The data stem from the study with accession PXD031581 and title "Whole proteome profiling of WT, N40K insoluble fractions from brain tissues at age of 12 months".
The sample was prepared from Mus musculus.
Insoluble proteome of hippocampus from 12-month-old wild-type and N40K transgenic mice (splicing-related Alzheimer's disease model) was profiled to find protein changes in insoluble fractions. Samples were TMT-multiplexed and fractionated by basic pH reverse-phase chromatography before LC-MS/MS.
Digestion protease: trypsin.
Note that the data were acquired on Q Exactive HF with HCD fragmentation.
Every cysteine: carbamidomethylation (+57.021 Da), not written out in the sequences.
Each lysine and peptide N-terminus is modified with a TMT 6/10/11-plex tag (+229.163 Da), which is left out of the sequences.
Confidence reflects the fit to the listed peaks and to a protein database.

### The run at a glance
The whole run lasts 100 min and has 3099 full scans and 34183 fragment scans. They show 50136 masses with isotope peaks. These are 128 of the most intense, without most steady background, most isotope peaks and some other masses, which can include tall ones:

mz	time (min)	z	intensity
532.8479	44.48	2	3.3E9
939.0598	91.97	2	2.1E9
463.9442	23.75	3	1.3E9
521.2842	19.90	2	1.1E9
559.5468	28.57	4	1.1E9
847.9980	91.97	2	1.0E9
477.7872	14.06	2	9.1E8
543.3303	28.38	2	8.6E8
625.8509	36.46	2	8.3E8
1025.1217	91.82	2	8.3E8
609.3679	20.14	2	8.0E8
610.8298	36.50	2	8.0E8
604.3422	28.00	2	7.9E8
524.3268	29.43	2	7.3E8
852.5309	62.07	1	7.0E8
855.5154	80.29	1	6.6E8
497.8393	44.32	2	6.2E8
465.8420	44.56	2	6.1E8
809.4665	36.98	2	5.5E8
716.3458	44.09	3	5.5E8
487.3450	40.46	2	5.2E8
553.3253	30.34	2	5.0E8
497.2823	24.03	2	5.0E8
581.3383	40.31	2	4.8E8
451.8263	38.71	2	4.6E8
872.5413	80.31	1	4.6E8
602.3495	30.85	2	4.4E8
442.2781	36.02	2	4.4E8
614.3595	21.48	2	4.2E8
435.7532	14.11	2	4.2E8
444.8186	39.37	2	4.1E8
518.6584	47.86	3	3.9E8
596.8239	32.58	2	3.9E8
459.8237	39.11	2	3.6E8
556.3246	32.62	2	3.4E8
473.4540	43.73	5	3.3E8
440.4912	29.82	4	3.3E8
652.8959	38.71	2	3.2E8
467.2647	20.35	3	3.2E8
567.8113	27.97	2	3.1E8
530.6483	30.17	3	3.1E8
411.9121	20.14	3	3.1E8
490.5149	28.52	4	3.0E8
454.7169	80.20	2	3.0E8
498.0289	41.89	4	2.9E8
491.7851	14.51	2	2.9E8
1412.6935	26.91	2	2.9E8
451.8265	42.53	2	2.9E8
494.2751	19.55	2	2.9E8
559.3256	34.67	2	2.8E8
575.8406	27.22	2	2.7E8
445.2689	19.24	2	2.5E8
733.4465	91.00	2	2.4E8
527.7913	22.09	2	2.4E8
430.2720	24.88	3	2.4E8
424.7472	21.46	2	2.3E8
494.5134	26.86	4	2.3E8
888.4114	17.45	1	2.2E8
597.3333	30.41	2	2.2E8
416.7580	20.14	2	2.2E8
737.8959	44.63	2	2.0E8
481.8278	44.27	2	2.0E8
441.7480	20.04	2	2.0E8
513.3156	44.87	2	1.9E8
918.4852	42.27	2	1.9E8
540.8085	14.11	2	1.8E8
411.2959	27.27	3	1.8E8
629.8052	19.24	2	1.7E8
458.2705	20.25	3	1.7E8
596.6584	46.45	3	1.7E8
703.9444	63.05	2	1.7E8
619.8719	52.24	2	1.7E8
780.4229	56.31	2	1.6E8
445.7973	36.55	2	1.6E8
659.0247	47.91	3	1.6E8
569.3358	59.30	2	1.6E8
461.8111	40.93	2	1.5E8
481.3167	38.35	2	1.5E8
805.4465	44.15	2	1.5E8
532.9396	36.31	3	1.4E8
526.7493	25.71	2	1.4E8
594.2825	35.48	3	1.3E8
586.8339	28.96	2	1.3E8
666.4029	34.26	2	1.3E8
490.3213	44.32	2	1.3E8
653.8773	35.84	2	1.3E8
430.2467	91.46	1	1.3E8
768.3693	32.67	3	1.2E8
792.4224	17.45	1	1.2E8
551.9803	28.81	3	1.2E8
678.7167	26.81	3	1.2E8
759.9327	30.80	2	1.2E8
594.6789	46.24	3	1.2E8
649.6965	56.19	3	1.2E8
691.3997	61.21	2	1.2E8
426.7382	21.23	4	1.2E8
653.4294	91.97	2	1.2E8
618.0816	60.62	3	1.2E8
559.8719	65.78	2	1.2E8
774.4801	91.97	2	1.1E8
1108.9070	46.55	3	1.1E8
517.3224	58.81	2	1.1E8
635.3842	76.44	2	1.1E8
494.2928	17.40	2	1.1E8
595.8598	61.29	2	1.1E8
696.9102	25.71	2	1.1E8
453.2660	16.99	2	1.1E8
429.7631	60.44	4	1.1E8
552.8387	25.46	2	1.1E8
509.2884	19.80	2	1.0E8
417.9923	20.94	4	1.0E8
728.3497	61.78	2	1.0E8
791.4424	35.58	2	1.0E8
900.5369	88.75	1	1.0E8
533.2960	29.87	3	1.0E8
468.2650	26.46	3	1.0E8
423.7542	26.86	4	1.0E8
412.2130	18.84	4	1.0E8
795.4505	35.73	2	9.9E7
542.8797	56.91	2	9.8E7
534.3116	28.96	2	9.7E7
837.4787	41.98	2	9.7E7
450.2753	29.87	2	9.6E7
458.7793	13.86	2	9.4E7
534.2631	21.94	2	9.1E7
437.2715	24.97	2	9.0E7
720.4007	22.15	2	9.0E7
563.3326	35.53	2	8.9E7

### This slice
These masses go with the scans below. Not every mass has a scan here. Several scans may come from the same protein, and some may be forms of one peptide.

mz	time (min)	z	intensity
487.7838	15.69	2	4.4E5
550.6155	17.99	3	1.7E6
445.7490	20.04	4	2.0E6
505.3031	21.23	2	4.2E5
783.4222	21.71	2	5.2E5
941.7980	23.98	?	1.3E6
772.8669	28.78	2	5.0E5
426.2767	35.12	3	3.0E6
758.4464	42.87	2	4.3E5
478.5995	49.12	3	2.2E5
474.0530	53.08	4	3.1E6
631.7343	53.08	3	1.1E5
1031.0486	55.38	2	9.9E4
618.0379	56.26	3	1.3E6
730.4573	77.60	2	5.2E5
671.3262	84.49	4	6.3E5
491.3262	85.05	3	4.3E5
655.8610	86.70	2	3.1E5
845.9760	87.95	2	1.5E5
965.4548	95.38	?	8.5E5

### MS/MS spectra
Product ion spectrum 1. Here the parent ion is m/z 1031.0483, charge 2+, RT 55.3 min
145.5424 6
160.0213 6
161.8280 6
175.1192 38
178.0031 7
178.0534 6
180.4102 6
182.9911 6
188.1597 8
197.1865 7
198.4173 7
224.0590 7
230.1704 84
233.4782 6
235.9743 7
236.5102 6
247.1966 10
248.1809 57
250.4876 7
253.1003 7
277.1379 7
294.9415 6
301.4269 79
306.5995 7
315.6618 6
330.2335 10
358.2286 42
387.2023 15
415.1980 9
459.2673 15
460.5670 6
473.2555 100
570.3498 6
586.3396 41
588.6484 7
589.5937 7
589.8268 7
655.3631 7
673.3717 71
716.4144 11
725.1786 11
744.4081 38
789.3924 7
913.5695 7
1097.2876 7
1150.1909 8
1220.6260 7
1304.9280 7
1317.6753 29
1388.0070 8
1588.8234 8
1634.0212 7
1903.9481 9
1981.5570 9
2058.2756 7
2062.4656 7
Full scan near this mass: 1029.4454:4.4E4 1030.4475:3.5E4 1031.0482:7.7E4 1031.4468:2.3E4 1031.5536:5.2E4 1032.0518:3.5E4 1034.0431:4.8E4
Fragment assignments: 175.12 -> y1, 230.17 -> whole tag, 330.23 -> a1, 358.23 -> b1, 415.20 -> internal-PPGY, 459.27 -> y4, 473.26 -> b2, 586.34 -> b3, 655.36 -> b4-H2O, 673.37 -> b4, 716.41 -> a5, 744.41 -> b5, 1220.63 -> y11, 1317.68 -> y12, 1588.82 -> y15
Leading candidate: QDLSAPPGYTLTENVAR
Conf.: firm, 99%
Competing matches: nothing close

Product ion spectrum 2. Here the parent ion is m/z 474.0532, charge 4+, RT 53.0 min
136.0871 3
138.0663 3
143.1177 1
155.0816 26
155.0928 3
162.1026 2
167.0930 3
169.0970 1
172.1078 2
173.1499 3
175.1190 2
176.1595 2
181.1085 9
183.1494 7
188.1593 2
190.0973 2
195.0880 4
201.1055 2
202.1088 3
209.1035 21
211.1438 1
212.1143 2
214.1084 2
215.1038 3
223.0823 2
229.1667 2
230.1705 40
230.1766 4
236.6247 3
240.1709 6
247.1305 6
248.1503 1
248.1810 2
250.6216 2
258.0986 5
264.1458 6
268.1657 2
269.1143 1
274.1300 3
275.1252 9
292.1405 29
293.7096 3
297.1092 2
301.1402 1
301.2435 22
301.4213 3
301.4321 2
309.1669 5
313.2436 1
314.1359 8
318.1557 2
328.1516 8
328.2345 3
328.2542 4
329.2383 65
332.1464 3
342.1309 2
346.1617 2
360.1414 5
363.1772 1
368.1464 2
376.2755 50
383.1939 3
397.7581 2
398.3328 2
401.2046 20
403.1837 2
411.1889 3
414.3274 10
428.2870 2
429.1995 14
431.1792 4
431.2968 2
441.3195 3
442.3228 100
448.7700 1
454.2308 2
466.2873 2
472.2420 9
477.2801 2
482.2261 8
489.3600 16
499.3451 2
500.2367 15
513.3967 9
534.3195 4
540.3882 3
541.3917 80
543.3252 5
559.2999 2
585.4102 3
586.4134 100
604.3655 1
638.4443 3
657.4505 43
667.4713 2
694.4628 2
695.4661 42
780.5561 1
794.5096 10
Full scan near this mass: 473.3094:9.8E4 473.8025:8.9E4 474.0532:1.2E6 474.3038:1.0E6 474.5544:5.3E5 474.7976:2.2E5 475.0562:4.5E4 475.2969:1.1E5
Fragment assignments: 155.08 -> internal-PG, 167.09 -> internal-GH-CO, 169.10 -> internal-AP, 181.11 -> internal-HA-CO, 183.15 -> internal-IP-CO, 195.09 -> internal-GH, 209.10 -> internal-HA, 211.14 -> internal-IP, 230.17 -> whole tag, 247.13 -> internal-HH-CO, 268.17 -> internal-PGI, 275.13 -> internal-HH, 292.14 -> internal-PGH, 293.71 -> y3 2+, 301.24 -> a1, 329.24 -> b1, 332.15 -> internal-GHH, 346.16 -> internal-HHA, 376.28 -> y1, 397.76 -> y5 2+, 403.18 -> internal-GHHA, 414.33 -> a2, 429.20 -> internal-PGHH, 442.32 -> b2, 466.29 -> y6 2+, 489.36 -> y2, 500.24 -> internal-PGHHA, 513.40 -> a3, 541.39 -> b3, 543.33 -> y8 2+, 559.30 -> internal-PGIPGH, 586.41 -> y3, 638.44 -> b4, 657.45 -> y4, 667.47 -> a5, 695.47 -> b5, 794.51 -> y5
Leading candidate: VLVPGIPGHHAPIK
Conf.: firm, 99%
Competing matches: nothing close

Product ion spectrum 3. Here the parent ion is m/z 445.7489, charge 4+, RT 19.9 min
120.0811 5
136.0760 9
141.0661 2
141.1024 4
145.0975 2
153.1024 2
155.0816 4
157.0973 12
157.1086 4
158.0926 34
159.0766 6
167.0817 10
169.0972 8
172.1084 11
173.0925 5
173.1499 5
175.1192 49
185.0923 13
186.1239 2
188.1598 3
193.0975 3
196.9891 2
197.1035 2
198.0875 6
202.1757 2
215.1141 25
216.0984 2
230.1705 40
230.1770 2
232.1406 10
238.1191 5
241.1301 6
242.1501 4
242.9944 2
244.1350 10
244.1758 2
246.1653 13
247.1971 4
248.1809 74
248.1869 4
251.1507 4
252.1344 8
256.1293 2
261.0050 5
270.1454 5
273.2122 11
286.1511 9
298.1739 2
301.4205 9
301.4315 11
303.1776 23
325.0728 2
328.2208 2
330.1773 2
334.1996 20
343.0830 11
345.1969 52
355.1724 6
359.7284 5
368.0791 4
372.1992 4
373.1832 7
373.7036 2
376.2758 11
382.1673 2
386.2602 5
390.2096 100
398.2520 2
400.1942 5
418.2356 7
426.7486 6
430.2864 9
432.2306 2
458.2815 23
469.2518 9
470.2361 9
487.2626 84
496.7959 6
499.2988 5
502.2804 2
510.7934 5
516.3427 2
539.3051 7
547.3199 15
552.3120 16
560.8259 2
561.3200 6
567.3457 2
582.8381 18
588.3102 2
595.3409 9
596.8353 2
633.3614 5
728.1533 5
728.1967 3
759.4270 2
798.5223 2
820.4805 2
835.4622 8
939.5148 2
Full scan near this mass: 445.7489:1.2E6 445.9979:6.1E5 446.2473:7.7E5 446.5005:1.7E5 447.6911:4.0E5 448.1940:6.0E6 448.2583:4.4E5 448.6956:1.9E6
Fragment assignments: 141.07 -> internal-SA-H2O, 141.10 -> internal-PA-CO, 145.10 -> internal-AT-CO, 155.08 -> internal-AT-H2O, 157.10 -> internal-PS-CO, 157.11 -> y1-H2O, 158.09 -> y1-NH3, 159.08 -> internal-SA, 167.08 -> internal-PS-H2O, 169.10 -> internal-PA, 173.09 -> internal-AT, 175.12 -> y1, 185.09 -> internal-PS, 198.09 -> internal-SAG-H2O, 215.11 -> y2-NH3, 216.10 -> internal-SAG, 230.17 -> whole tag, 232.14 -> y2, 238.12 -> internal-PSA-H2O, 244.14 -> y5 2+, 251.15 -> internal-LH, 252.13 -> internal-PAT-H2O, 256.13 -> internal-PSA, 270.15 -> internal-PAT, 286.15 -> y3-NH3, 298.17 -> b3 2+, 303.18 -> y3, 330.18 -> y7 2+, 345.20 -> b1, 372.20 -> y4-H2O, 373.18 -> y4-NH3, 390.21 -> y4, 418.24 -> b5-NH3 2+, 426.75 -> b5 2+, 430.29 -> a2, 458.28 -> b2, 469.25 -> y5-H2O, 470.24 -> y5-NH3, 487.26 -> y5, 502.28 -> b7-NH3 2+, 510.79 -> b7 2+, 552.31 -> b8-H2O 2+, 561.32 -> b8 2+, 567.35 -> a3, 588.31 -> y6, 595.34 -> b3, 596.84 -> b9 2+, 835.46 -> b5-NH3
Leading candidate: DLHTRPATATPSAGR
Conf.: firm, 99%
Competing matches: nothing close

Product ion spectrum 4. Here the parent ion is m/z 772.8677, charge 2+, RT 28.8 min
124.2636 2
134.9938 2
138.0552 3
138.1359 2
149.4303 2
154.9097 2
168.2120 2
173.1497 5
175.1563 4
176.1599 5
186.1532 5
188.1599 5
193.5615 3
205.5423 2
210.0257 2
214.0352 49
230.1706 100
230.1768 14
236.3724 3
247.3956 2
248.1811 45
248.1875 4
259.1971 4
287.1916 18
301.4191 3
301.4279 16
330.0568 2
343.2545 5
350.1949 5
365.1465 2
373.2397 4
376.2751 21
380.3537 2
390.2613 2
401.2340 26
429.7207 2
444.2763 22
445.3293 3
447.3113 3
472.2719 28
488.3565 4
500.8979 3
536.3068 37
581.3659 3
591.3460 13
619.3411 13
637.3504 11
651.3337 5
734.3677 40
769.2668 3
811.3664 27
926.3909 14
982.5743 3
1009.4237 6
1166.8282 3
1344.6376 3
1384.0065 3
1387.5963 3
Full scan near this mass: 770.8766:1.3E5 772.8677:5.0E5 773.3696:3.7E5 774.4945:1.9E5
Fragment assignments: 230.17 -> whole tag, 259.20 -> a1, 287.19 -> b1, 373.24 -> a2, 376.28 -> y1, 401.23 -> b2, 444.28 -> a3, 472.27 -> b3, 536.31 -> y2, 591.35 -> a4, 619.34 -> b4, 651.33 -> y3, 734.37 -> b5, 811.37 -> y4, 926.39 -> y5, 1009.42 -> b7
Leading candidate: GNAFN(+0.98)CDCK
Conf.: firm, 99%
Competing matches: nothing close

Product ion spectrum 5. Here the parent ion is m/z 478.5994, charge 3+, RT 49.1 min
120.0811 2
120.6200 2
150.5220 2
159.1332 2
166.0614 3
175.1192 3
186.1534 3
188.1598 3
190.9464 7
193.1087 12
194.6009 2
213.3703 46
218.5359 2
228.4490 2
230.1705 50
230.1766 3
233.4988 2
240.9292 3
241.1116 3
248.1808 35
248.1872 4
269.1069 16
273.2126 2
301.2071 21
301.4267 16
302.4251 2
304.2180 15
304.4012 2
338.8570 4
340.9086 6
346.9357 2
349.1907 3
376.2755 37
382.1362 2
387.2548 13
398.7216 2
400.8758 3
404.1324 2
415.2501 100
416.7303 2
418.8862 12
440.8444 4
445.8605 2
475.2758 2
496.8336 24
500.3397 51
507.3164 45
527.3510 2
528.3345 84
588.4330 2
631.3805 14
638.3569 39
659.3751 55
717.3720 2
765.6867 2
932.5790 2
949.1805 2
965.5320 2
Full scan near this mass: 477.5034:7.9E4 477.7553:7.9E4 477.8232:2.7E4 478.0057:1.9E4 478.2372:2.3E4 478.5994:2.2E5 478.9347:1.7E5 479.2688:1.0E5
Fragment assignments: 230.17 -> whole tag, 241.11 -> internal-MH-CO, 269.11 -> internal-MH, 273.21 -> a1, 301.21 -> b1, 376.28 -> y1, 387.25 -> a2, 398.72 -> b5 2+, 415.25 -> b2, 500.34 -> a3, 507.32 -> y2, 528.33 -> b3, 631.38 -> a4, 638.36 -> y3, 659.38 -> b4
Leading candidate: ANLMHMMK
Conf.: firm, 99%
Competing matches: nothing close

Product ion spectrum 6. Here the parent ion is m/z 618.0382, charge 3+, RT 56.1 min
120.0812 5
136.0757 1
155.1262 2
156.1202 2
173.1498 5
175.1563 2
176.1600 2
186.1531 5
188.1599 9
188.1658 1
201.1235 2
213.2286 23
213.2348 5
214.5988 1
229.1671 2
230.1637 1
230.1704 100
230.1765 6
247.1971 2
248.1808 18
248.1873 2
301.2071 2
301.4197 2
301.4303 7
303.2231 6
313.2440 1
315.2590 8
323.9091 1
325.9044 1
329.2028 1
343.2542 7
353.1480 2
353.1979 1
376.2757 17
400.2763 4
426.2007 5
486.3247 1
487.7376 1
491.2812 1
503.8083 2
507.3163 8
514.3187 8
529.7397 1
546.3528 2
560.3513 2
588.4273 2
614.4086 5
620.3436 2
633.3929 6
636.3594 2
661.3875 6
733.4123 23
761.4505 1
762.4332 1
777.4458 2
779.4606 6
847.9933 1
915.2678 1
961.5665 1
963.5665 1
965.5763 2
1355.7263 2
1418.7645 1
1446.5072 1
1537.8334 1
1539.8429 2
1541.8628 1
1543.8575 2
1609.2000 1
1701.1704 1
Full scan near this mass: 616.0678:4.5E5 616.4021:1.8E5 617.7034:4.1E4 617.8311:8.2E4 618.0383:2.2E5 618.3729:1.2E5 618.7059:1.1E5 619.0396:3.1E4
Fragment assignments: 120.08 -> immonium F, 230.17 -> whole tag, 315.26 -> a1, 343.25 -> b1, 376.28 -> y1, 400.28 -> b2, 486.32 -> a3, 507.32 -> y2, 514.32 -> b3, 560.35 -> b6 2+, 633.39 -> a4, 636.36 -> y3, 661.39 -> b4, 733.41 -> y4, 762.43 -> b5
Leading candidate: LGNFTKPEMK
Conf.: firm, 99%
Competing matches: nothing close

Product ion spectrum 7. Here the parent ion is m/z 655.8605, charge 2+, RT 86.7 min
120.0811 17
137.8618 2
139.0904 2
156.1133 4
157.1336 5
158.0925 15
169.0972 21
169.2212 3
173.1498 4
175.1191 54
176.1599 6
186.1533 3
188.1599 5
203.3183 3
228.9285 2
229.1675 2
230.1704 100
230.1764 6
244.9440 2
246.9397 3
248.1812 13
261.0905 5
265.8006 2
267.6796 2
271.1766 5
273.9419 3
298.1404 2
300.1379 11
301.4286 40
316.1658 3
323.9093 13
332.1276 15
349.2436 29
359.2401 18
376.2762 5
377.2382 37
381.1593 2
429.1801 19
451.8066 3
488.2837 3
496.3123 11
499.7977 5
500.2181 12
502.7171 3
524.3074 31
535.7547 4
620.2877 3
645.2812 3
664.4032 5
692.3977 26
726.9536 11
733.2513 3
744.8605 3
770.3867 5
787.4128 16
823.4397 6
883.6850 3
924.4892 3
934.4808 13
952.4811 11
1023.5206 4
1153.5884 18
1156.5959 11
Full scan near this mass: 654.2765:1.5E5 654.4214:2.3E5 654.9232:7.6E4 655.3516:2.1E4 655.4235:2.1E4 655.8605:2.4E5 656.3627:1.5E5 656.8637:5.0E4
Fragment assignments: 120.08 -> immonium F, 158.09 -> y1-NH3, 169.10 -> internal-PA, 175.12 -> y1, 230.17 -> whole tag, 261.09 -> internal-ME, 271.18 -> y2-NH3, 300.14 -> internal-PAM, 316.17 -> internal-FPA, 332.13 -> internal-AME, 349.24 -> a1, 359.24 -> y3, 377.24 -> b1, 429.18 -> internal-PAME, 488.28 -> y4, 496.31 -> a2, 500.22 -> internal-PAMEA, 524.31 -> b2, 664.40 -> a4, 692.40 -> b4, 770.39 -> y7-NH3, 787.41 -> y7, 823.44 -> b5, 924.49 -> a6, 934.48 -> y8, 952.48 -> b6, 1023.52 -> b7
Leading candidate: FFPAMEALR
Conf.: firm, 99%
Competing matches: nothing close

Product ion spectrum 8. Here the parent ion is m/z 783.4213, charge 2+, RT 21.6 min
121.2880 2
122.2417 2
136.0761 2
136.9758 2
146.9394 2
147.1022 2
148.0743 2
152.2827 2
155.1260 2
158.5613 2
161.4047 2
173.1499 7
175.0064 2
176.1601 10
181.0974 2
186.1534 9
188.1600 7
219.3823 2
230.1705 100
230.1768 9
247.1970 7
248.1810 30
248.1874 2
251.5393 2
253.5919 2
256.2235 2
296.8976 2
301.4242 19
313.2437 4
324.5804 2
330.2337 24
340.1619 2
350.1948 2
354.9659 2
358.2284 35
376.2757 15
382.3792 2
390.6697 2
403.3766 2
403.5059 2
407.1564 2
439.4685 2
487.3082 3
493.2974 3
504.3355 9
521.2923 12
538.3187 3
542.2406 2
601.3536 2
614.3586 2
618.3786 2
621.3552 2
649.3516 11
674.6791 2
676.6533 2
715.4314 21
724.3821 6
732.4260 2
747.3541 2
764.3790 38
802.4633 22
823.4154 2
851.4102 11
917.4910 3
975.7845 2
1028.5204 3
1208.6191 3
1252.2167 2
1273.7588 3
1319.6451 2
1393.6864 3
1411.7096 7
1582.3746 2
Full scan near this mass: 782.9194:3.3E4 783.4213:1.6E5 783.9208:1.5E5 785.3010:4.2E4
Fragment assignments: 136.08 -> immonium Y, 230.17 -> whole tag, 330.23 -> a1, 340.16 -> internal-PNQ, 358.23 -> b1, 376.28 -> y1, 407.16 -> internal-YQD, 487.31 -> y2-NH3, 493.30 -> a2, 504.34 -> y2, 521.29 -> b2, 601.35 -> y3-NH3, 618.38 -> y3, 621.36 -> a3, 649.35 -> b3, 715.43 -> y4, 747.35 -> b4-NH3, 764.38 -> b4, 802.46 -> y5, 823.42 -> a5, 851.41 -> b5, 917.49 -> y6, 1028.52 -> y7-NH3, 1208.62 -> y8
Leading candidate: QYQDSPNQK
Conf.: firm, 99%
Competing matches: nothing close

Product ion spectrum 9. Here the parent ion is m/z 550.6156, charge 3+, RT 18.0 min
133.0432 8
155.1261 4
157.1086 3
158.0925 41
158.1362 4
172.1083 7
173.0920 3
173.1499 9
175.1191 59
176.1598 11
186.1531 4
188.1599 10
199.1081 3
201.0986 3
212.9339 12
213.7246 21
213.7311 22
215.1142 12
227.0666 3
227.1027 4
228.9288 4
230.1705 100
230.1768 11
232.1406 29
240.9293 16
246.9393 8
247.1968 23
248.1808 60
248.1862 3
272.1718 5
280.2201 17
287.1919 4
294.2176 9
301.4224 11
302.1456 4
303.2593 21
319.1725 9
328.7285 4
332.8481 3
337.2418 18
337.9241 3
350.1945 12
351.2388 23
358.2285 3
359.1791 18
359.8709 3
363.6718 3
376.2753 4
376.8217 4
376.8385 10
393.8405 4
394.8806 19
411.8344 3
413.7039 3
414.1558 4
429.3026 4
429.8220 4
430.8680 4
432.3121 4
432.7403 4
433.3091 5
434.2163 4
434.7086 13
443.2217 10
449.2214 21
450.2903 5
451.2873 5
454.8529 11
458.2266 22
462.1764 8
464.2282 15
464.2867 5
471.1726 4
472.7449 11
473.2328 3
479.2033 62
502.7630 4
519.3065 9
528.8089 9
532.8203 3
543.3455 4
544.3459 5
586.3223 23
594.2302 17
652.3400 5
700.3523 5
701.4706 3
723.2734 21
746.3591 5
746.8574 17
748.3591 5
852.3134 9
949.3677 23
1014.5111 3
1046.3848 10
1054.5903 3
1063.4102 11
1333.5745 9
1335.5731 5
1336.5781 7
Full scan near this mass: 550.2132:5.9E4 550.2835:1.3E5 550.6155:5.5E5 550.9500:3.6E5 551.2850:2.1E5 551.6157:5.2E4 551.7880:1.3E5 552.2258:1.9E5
Fragment assignments: 133.04 -> immonium C(cam), 157.11 -> y1-H2O, 158.09 -> y1-NH3, 175.12 -> y1, 215.11 -> y2-NH3, 230.17 -> whole tag, 232.14 -> y2, 294.22 -> b1 2+, 302.15 -> y3-NH3, 319.17 -> y3, 351.24 -> b2 2+, 462.18 -> y4-NH3, 464.29 -> b4 2+, 471.17 -> internal-PEED, 479.20 -> y4, 528.81 -> b5 2+, 586.32 -> b6 2+, 594.23 -> y5, 701.47 -> b2, 723.27 -> y6, 852.31 -> y7, 949.37 -> y8, 1046.38 -> y9-NH3, 1063.41 -> y9
Leading candidate: KNPEEDCSGR
Conf.: firm, 99%
Competing matches: nothing close

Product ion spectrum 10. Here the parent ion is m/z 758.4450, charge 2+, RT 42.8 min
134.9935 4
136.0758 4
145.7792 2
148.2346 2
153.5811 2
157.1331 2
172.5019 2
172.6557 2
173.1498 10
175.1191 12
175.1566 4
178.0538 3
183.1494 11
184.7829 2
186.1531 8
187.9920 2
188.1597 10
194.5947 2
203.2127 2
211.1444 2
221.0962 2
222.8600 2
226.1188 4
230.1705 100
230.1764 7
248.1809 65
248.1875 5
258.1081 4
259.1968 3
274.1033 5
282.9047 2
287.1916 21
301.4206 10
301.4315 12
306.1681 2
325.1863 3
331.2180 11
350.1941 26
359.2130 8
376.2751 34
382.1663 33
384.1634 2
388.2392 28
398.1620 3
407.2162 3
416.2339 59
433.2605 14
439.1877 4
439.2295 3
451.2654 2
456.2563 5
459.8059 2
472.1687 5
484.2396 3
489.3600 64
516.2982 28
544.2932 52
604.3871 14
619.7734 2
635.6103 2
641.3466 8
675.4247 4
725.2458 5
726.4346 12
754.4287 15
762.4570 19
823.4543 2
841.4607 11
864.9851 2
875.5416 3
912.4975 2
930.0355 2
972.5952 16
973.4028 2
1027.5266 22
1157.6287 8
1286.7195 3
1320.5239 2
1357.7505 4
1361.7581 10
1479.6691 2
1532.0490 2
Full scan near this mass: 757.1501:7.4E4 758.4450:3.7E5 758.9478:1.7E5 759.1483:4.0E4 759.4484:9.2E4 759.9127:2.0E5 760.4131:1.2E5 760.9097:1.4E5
Fragment assignments: 183.15 -> internal-PI-CO, 211.14 -> internal-PI, 226.12 -> internal-QP, 230.17 -> whole tag, 258.11 -> internal-EQ, 259.20 -> a1, 274.10 -> internal-SAD, 287.19 -> b1, 376.28 -> y1, 388.24 -> a2, 416.23 -> b2, 484.24 -> internal-PISAD, 489.36 -> y2, 516.30 -> a3, 544.29 -> b3, 604.39 -> y3, 641.35 -> b4, 675.42 -> y4, 726.43 -> a5, 754.43 -> b5, 762.46 -> y5, 823.45 -> b6-H2O, 841.46 -> b6, 875.54 -> y6, 912.50 -> b7, 972.60 -> y7, 1027.53 -> b8
Leading candidate: GEQPISADLK
Conf.: firm, 99%
Competing matches: nothing close

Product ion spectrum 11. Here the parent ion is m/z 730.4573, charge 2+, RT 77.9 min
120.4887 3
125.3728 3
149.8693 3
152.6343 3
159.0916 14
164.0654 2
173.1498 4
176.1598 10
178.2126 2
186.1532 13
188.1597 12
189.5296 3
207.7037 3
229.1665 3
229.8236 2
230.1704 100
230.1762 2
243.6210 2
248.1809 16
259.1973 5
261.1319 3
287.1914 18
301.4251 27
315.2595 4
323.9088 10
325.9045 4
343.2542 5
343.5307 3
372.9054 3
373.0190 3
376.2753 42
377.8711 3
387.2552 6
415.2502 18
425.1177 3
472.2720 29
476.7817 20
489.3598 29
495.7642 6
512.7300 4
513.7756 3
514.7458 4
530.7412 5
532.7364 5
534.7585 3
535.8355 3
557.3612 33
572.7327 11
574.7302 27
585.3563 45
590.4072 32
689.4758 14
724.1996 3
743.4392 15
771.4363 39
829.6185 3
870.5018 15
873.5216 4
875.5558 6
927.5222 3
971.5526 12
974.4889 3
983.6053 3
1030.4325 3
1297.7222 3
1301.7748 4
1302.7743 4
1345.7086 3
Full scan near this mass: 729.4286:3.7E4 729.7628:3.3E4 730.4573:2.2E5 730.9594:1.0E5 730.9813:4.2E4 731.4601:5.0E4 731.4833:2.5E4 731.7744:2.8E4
Fragment assignments: 159.09 -> immonium W, 230.17 -> whole tag, 259.20 -> a1, 287.19 -> b1, 376.28 -> y1, 387.26 -> a2, 415.25 -> b2, 472.27 -> b3, 489.36 -> y2, 557.36 -> a4, 585.36 -> b4, 590.41 -> y3, 689.48 -> y4, 743.44 -> a5, 771.44 -> b5, 870.50 -> b6, 875.56 -> y5, 971.55 -> b7
Leading candidate: GQGLWVTLK
Conf.: firm, 99%
Competing matches: nothing close

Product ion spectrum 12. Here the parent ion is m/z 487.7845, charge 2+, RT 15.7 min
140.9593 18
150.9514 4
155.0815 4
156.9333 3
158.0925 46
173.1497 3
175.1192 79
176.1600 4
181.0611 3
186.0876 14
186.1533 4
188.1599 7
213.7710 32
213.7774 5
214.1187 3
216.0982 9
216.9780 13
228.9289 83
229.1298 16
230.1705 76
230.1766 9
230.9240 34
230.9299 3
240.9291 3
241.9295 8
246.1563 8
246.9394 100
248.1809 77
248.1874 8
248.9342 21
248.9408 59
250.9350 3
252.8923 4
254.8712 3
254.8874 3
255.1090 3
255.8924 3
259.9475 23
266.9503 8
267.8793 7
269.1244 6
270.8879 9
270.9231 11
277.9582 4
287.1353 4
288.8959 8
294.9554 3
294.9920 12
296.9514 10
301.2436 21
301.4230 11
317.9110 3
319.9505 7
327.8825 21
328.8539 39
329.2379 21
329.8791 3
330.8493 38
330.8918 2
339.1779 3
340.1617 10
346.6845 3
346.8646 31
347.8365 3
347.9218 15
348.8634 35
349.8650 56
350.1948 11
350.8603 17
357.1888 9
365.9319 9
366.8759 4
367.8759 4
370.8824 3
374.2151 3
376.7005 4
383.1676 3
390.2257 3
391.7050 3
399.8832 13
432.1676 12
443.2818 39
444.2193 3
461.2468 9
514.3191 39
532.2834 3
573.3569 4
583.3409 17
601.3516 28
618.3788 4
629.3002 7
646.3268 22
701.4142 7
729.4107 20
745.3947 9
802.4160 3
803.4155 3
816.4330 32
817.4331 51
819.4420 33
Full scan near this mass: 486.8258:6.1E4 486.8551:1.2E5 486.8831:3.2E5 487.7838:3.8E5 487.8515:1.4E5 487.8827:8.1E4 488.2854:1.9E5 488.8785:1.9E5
Fragment assignments: 158.09 -> y1-NH3, 175.12 -> y1, 229.13 -> y2-NH3, 230.17 -> whole tag, 246.16 -> y2, 269.12 -> internal-ASQ-H2O, 287.14 -> internal-ASQ, 301.24 -> a1, 329.24 -> b1, 357.19 -> y3-NH3, 374.22 -> y3, 443.28 -> b2, 444.22 -> y4-NH3, 461.25 -> y4, 514.32 -> b3, 532.28 -> y5, 573.36 -> a4, 583.34 -> b4-H2O, 601.35 -> b4, 629.30 -> y6-NH3, 646.33 -> y6, 701.41 -> a5, 729.41 -> b5
Leading candidate: VNASQAR
Conf.: firm, 99%
Competing matches: nothing close

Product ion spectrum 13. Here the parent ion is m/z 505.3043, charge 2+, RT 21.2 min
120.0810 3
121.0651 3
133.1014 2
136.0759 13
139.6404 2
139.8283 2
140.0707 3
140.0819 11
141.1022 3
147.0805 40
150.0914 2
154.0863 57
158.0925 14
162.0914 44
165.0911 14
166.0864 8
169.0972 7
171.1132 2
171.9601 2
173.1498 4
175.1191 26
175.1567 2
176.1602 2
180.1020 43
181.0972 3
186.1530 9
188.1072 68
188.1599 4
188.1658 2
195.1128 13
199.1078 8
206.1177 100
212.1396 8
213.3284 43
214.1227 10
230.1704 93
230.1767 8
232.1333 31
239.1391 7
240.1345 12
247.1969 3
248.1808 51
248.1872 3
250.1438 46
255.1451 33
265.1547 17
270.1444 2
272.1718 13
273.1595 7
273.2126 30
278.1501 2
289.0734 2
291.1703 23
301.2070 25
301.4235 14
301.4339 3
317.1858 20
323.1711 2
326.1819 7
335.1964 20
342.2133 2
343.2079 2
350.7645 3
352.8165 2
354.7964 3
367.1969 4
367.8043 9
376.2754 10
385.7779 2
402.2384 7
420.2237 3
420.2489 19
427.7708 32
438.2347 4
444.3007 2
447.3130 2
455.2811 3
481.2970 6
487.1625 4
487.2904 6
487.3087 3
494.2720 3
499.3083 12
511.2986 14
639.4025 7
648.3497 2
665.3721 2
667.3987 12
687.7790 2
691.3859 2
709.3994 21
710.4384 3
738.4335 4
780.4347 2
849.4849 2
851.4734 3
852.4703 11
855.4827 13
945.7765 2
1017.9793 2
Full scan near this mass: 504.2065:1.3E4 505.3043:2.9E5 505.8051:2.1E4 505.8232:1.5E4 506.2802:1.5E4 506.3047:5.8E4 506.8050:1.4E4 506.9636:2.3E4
Fragment assignments: 158.09 -> y1-NH3, 175.12 -> y1, 230.17 -> whole tag, 255.15 -> y2-NH3, 272.17 -> y2, 273.21 -> a1, 301.21 -> b1, 326.18 -> y3-NH3, 343.21 -> y3, 481.30 -> b3-H2O, 494.27 -> y5-NH3, 499.31 -> b3, 511.30 -> y5, 639.40 -> a5, 667.40 -> b5, 691.39 -> y7-H2O, 709.40 -> y7, 710.44 -> a6, 738.43 -> b6
Leading candidate: APTPAAPR
Conf.: firm, 98%
Competing matches: nothing close

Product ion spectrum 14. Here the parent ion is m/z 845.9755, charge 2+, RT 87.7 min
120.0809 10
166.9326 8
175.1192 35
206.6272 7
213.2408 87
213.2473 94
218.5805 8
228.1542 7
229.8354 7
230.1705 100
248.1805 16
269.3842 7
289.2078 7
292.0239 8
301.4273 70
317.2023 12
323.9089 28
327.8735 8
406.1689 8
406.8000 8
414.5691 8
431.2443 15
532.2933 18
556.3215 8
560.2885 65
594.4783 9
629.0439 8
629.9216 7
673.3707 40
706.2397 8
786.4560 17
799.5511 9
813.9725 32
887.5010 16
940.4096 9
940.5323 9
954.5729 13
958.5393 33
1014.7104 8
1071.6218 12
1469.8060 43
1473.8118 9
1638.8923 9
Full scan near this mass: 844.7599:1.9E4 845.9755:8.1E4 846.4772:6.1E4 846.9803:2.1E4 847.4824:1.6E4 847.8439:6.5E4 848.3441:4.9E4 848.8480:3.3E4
Fragment assignments: 175.12 -> y1, 230.17 -> whole tag, 289.21 -> a1, 317.20 -> b1, 431.24 -> b2, 532.29 -> a3, 556.32 -> y5-CH4SO, 560.29 -> b3, 673.37 -> b4, 786.46 -> b5, 813.97 -> p-CH4SO 2+, 887.50 -> b6, 940.53 -> b7-H2O, 954.57 -> y9-CH4SO, 958.54 -> b7, 1071.62 -> b8
Leading candidate: SNEILTAIIQGM(+15.99)R
Conf.: firm, 99%
Competing matches: nothing close

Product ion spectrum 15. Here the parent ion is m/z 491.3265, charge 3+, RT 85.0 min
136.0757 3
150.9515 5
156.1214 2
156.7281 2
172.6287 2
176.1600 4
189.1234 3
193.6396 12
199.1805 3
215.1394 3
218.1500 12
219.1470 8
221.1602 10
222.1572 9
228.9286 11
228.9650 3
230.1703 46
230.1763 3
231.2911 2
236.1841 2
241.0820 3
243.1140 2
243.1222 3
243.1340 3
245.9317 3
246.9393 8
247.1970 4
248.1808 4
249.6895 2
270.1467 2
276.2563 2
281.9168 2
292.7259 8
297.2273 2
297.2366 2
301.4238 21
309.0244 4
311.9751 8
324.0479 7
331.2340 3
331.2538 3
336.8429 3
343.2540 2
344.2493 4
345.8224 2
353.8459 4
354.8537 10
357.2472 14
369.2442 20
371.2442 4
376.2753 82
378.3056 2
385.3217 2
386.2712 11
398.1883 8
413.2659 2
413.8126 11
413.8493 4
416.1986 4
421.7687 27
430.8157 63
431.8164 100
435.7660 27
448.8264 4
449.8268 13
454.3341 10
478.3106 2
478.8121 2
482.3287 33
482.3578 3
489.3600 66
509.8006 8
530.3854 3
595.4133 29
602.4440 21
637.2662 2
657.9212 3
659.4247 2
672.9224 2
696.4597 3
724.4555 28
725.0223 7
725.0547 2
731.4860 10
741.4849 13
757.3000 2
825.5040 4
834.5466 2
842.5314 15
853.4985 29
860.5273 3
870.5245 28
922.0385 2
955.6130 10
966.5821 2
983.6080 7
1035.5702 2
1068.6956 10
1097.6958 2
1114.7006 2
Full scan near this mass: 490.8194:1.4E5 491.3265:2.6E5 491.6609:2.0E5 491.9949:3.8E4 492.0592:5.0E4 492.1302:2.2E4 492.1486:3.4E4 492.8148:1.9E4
Fragment assignments: 193.64 -> b1 2+, 215.14 -> internal-LE-CO, 230.17 -> whole tag, 243.13 -> internal-LE, 371.24 -> b4 2+, 376.28 -> y1, 386.27 -> b1, 435.77 -> b5 2+, 482.33 -> b2-NH3, 489.36 -> y2, 595.41 -> b3-NH3, 602.44 -> y3, 724.46 -> b4-NH3, 731.49 -> y4, 741.48 -> b4, 842.53 -> a5, 853.50 -> b5-NH3, 860.53 -> y5, 870.52 -> b5, 955.61 -> a6, 966.58 -> b6-NH3, 983.61 -> b6, 1068.70 -> y7-H2O
Leading candidate: RLLEELLK
Conf.: firm, 99%
Competing matches: nothing close

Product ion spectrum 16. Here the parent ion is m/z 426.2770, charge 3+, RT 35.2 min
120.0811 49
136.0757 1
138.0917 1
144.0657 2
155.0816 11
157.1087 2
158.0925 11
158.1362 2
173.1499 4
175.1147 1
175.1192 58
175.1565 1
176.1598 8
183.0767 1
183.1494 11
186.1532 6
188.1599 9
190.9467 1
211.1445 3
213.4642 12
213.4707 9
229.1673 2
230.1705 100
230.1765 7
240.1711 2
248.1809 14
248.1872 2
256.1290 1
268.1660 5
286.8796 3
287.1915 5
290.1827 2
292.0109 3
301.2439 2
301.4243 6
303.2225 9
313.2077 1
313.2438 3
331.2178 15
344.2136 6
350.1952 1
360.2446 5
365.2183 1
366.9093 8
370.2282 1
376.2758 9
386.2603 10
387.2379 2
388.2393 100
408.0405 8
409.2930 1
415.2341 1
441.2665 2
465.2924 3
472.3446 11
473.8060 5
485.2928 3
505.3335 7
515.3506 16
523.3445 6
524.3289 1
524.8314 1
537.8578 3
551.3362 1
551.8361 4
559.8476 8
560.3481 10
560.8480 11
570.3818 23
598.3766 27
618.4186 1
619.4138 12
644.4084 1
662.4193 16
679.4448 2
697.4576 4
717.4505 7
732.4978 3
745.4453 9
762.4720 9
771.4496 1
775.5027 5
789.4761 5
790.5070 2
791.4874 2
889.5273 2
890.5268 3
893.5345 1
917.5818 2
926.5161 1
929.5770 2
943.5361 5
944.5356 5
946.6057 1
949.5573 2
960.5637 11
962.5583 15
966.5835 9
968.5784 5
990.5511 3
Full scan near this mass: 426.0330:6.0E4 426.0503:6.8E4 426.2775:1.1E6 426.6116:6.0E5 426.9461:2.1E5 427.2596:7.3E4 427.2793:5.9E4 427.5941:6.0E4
Fragment assignments: 120.08 -> immonium F, 155.08 -> internal-GP, 157.11 -> y1-H2O, 158.09 -> y1-NH3, 175.12 -> y1, 183.15 -> internal-PL-CO, 211.14 -> internal-PL, 230.17 -> whole tag, 268.17 -> internal-GPL, 303.22 -> a1, 331.22 -> b1, 360.24 -> a2, 370.23 -> b2-H2O, 388.24 -> b2, 415.23 -> internal-GPLF, 465.29 -> y6-NH3 2+, 473.81 -> y6 2+, 485.29 -> b3, 505.33 -> internal-FK, 515.35 -> y2-NH3, 570.38 -> a4, 598.38 -> b4, 618.42 -> internal-LFK, 662.42 -> y3-NH3, 679.44 -> y3, 717.45 -> a5, 745.45 -> b5, 775.50 -> y4-NH3, 929.58 -> y6-NH3, 946.61 -> y6
Leading candidate: TGPLFKR
Conf.: firm, 99%
Competing matches: nothing close

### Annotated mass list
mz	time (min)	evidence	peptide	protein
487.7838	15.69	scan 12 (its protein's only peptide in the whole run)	VNASQAR	Fbxl4 (rests on one peptide)
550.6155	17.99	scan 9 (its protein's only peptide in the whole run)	KNPEEDCSGR	Dop1a (rests on one peptide)
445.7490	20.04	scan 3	DLHTRPATATPSAGR	Mtcl1
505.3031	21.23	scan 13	APTPAAPR	Mtcl1
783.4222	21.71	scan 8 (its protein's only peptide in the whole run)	QYQDSPNQK	Dcp2 (rests on one peptide)
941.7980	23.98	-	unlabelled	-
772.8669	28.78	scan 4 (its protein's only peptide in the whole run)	GNAFN(+0.98)CDCK	Lgi1 (rests on one peptide)
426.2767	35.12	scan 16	TGPLFKR	Grin1
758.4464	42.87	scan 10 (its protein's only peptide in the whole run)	GEQPISADLK	Sos2 (rests on one peptide)
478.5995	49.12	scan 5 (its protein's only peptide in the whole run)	ANLMHMMK	Rufy1 (rests on one peptide)
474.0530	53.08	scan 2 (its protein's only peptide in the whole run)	VLVPGIPGHHAPIK	Wdr43 (rests on one peptide)
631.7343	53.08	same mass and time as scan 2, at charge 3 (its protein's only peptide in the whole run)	VLVPGIPGHHAPIK	Wdr43 (rests on one peptide)
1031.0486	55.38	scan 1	QDLSAPPGYTLTENVAR	Mtcl1
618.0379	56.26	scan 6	LGNFTKPEMK	Inpp5f
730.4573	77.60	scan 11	GQGLWVTLK	Dock1
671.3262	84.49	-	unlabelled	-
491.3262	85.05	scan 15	RLLEELLK	Inpp5f
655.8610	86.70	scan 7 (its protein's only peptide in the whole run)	FFPAMEALR	Dhdh (rests on one peptide)
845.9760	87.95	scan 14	SNEILTAIIQGM(+15.99)R	Kpnb1
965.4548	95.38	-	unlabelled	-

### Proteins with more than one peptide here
- Scans 1, 3 and 13: 3 peptides of Microtubule cross-linking factor 1 (Mtcl1, Q3UHU5). These scans cover residues 51-73 and 1822-1838 of its 1945 residues.
- Scans 6 and 15: 2 peptides of Phosphatidylinositide phosphatase SAC2 (Inpp5f, Q8CDA1). These scans cover residues 161-168 and 803-812 of its 1132 residues.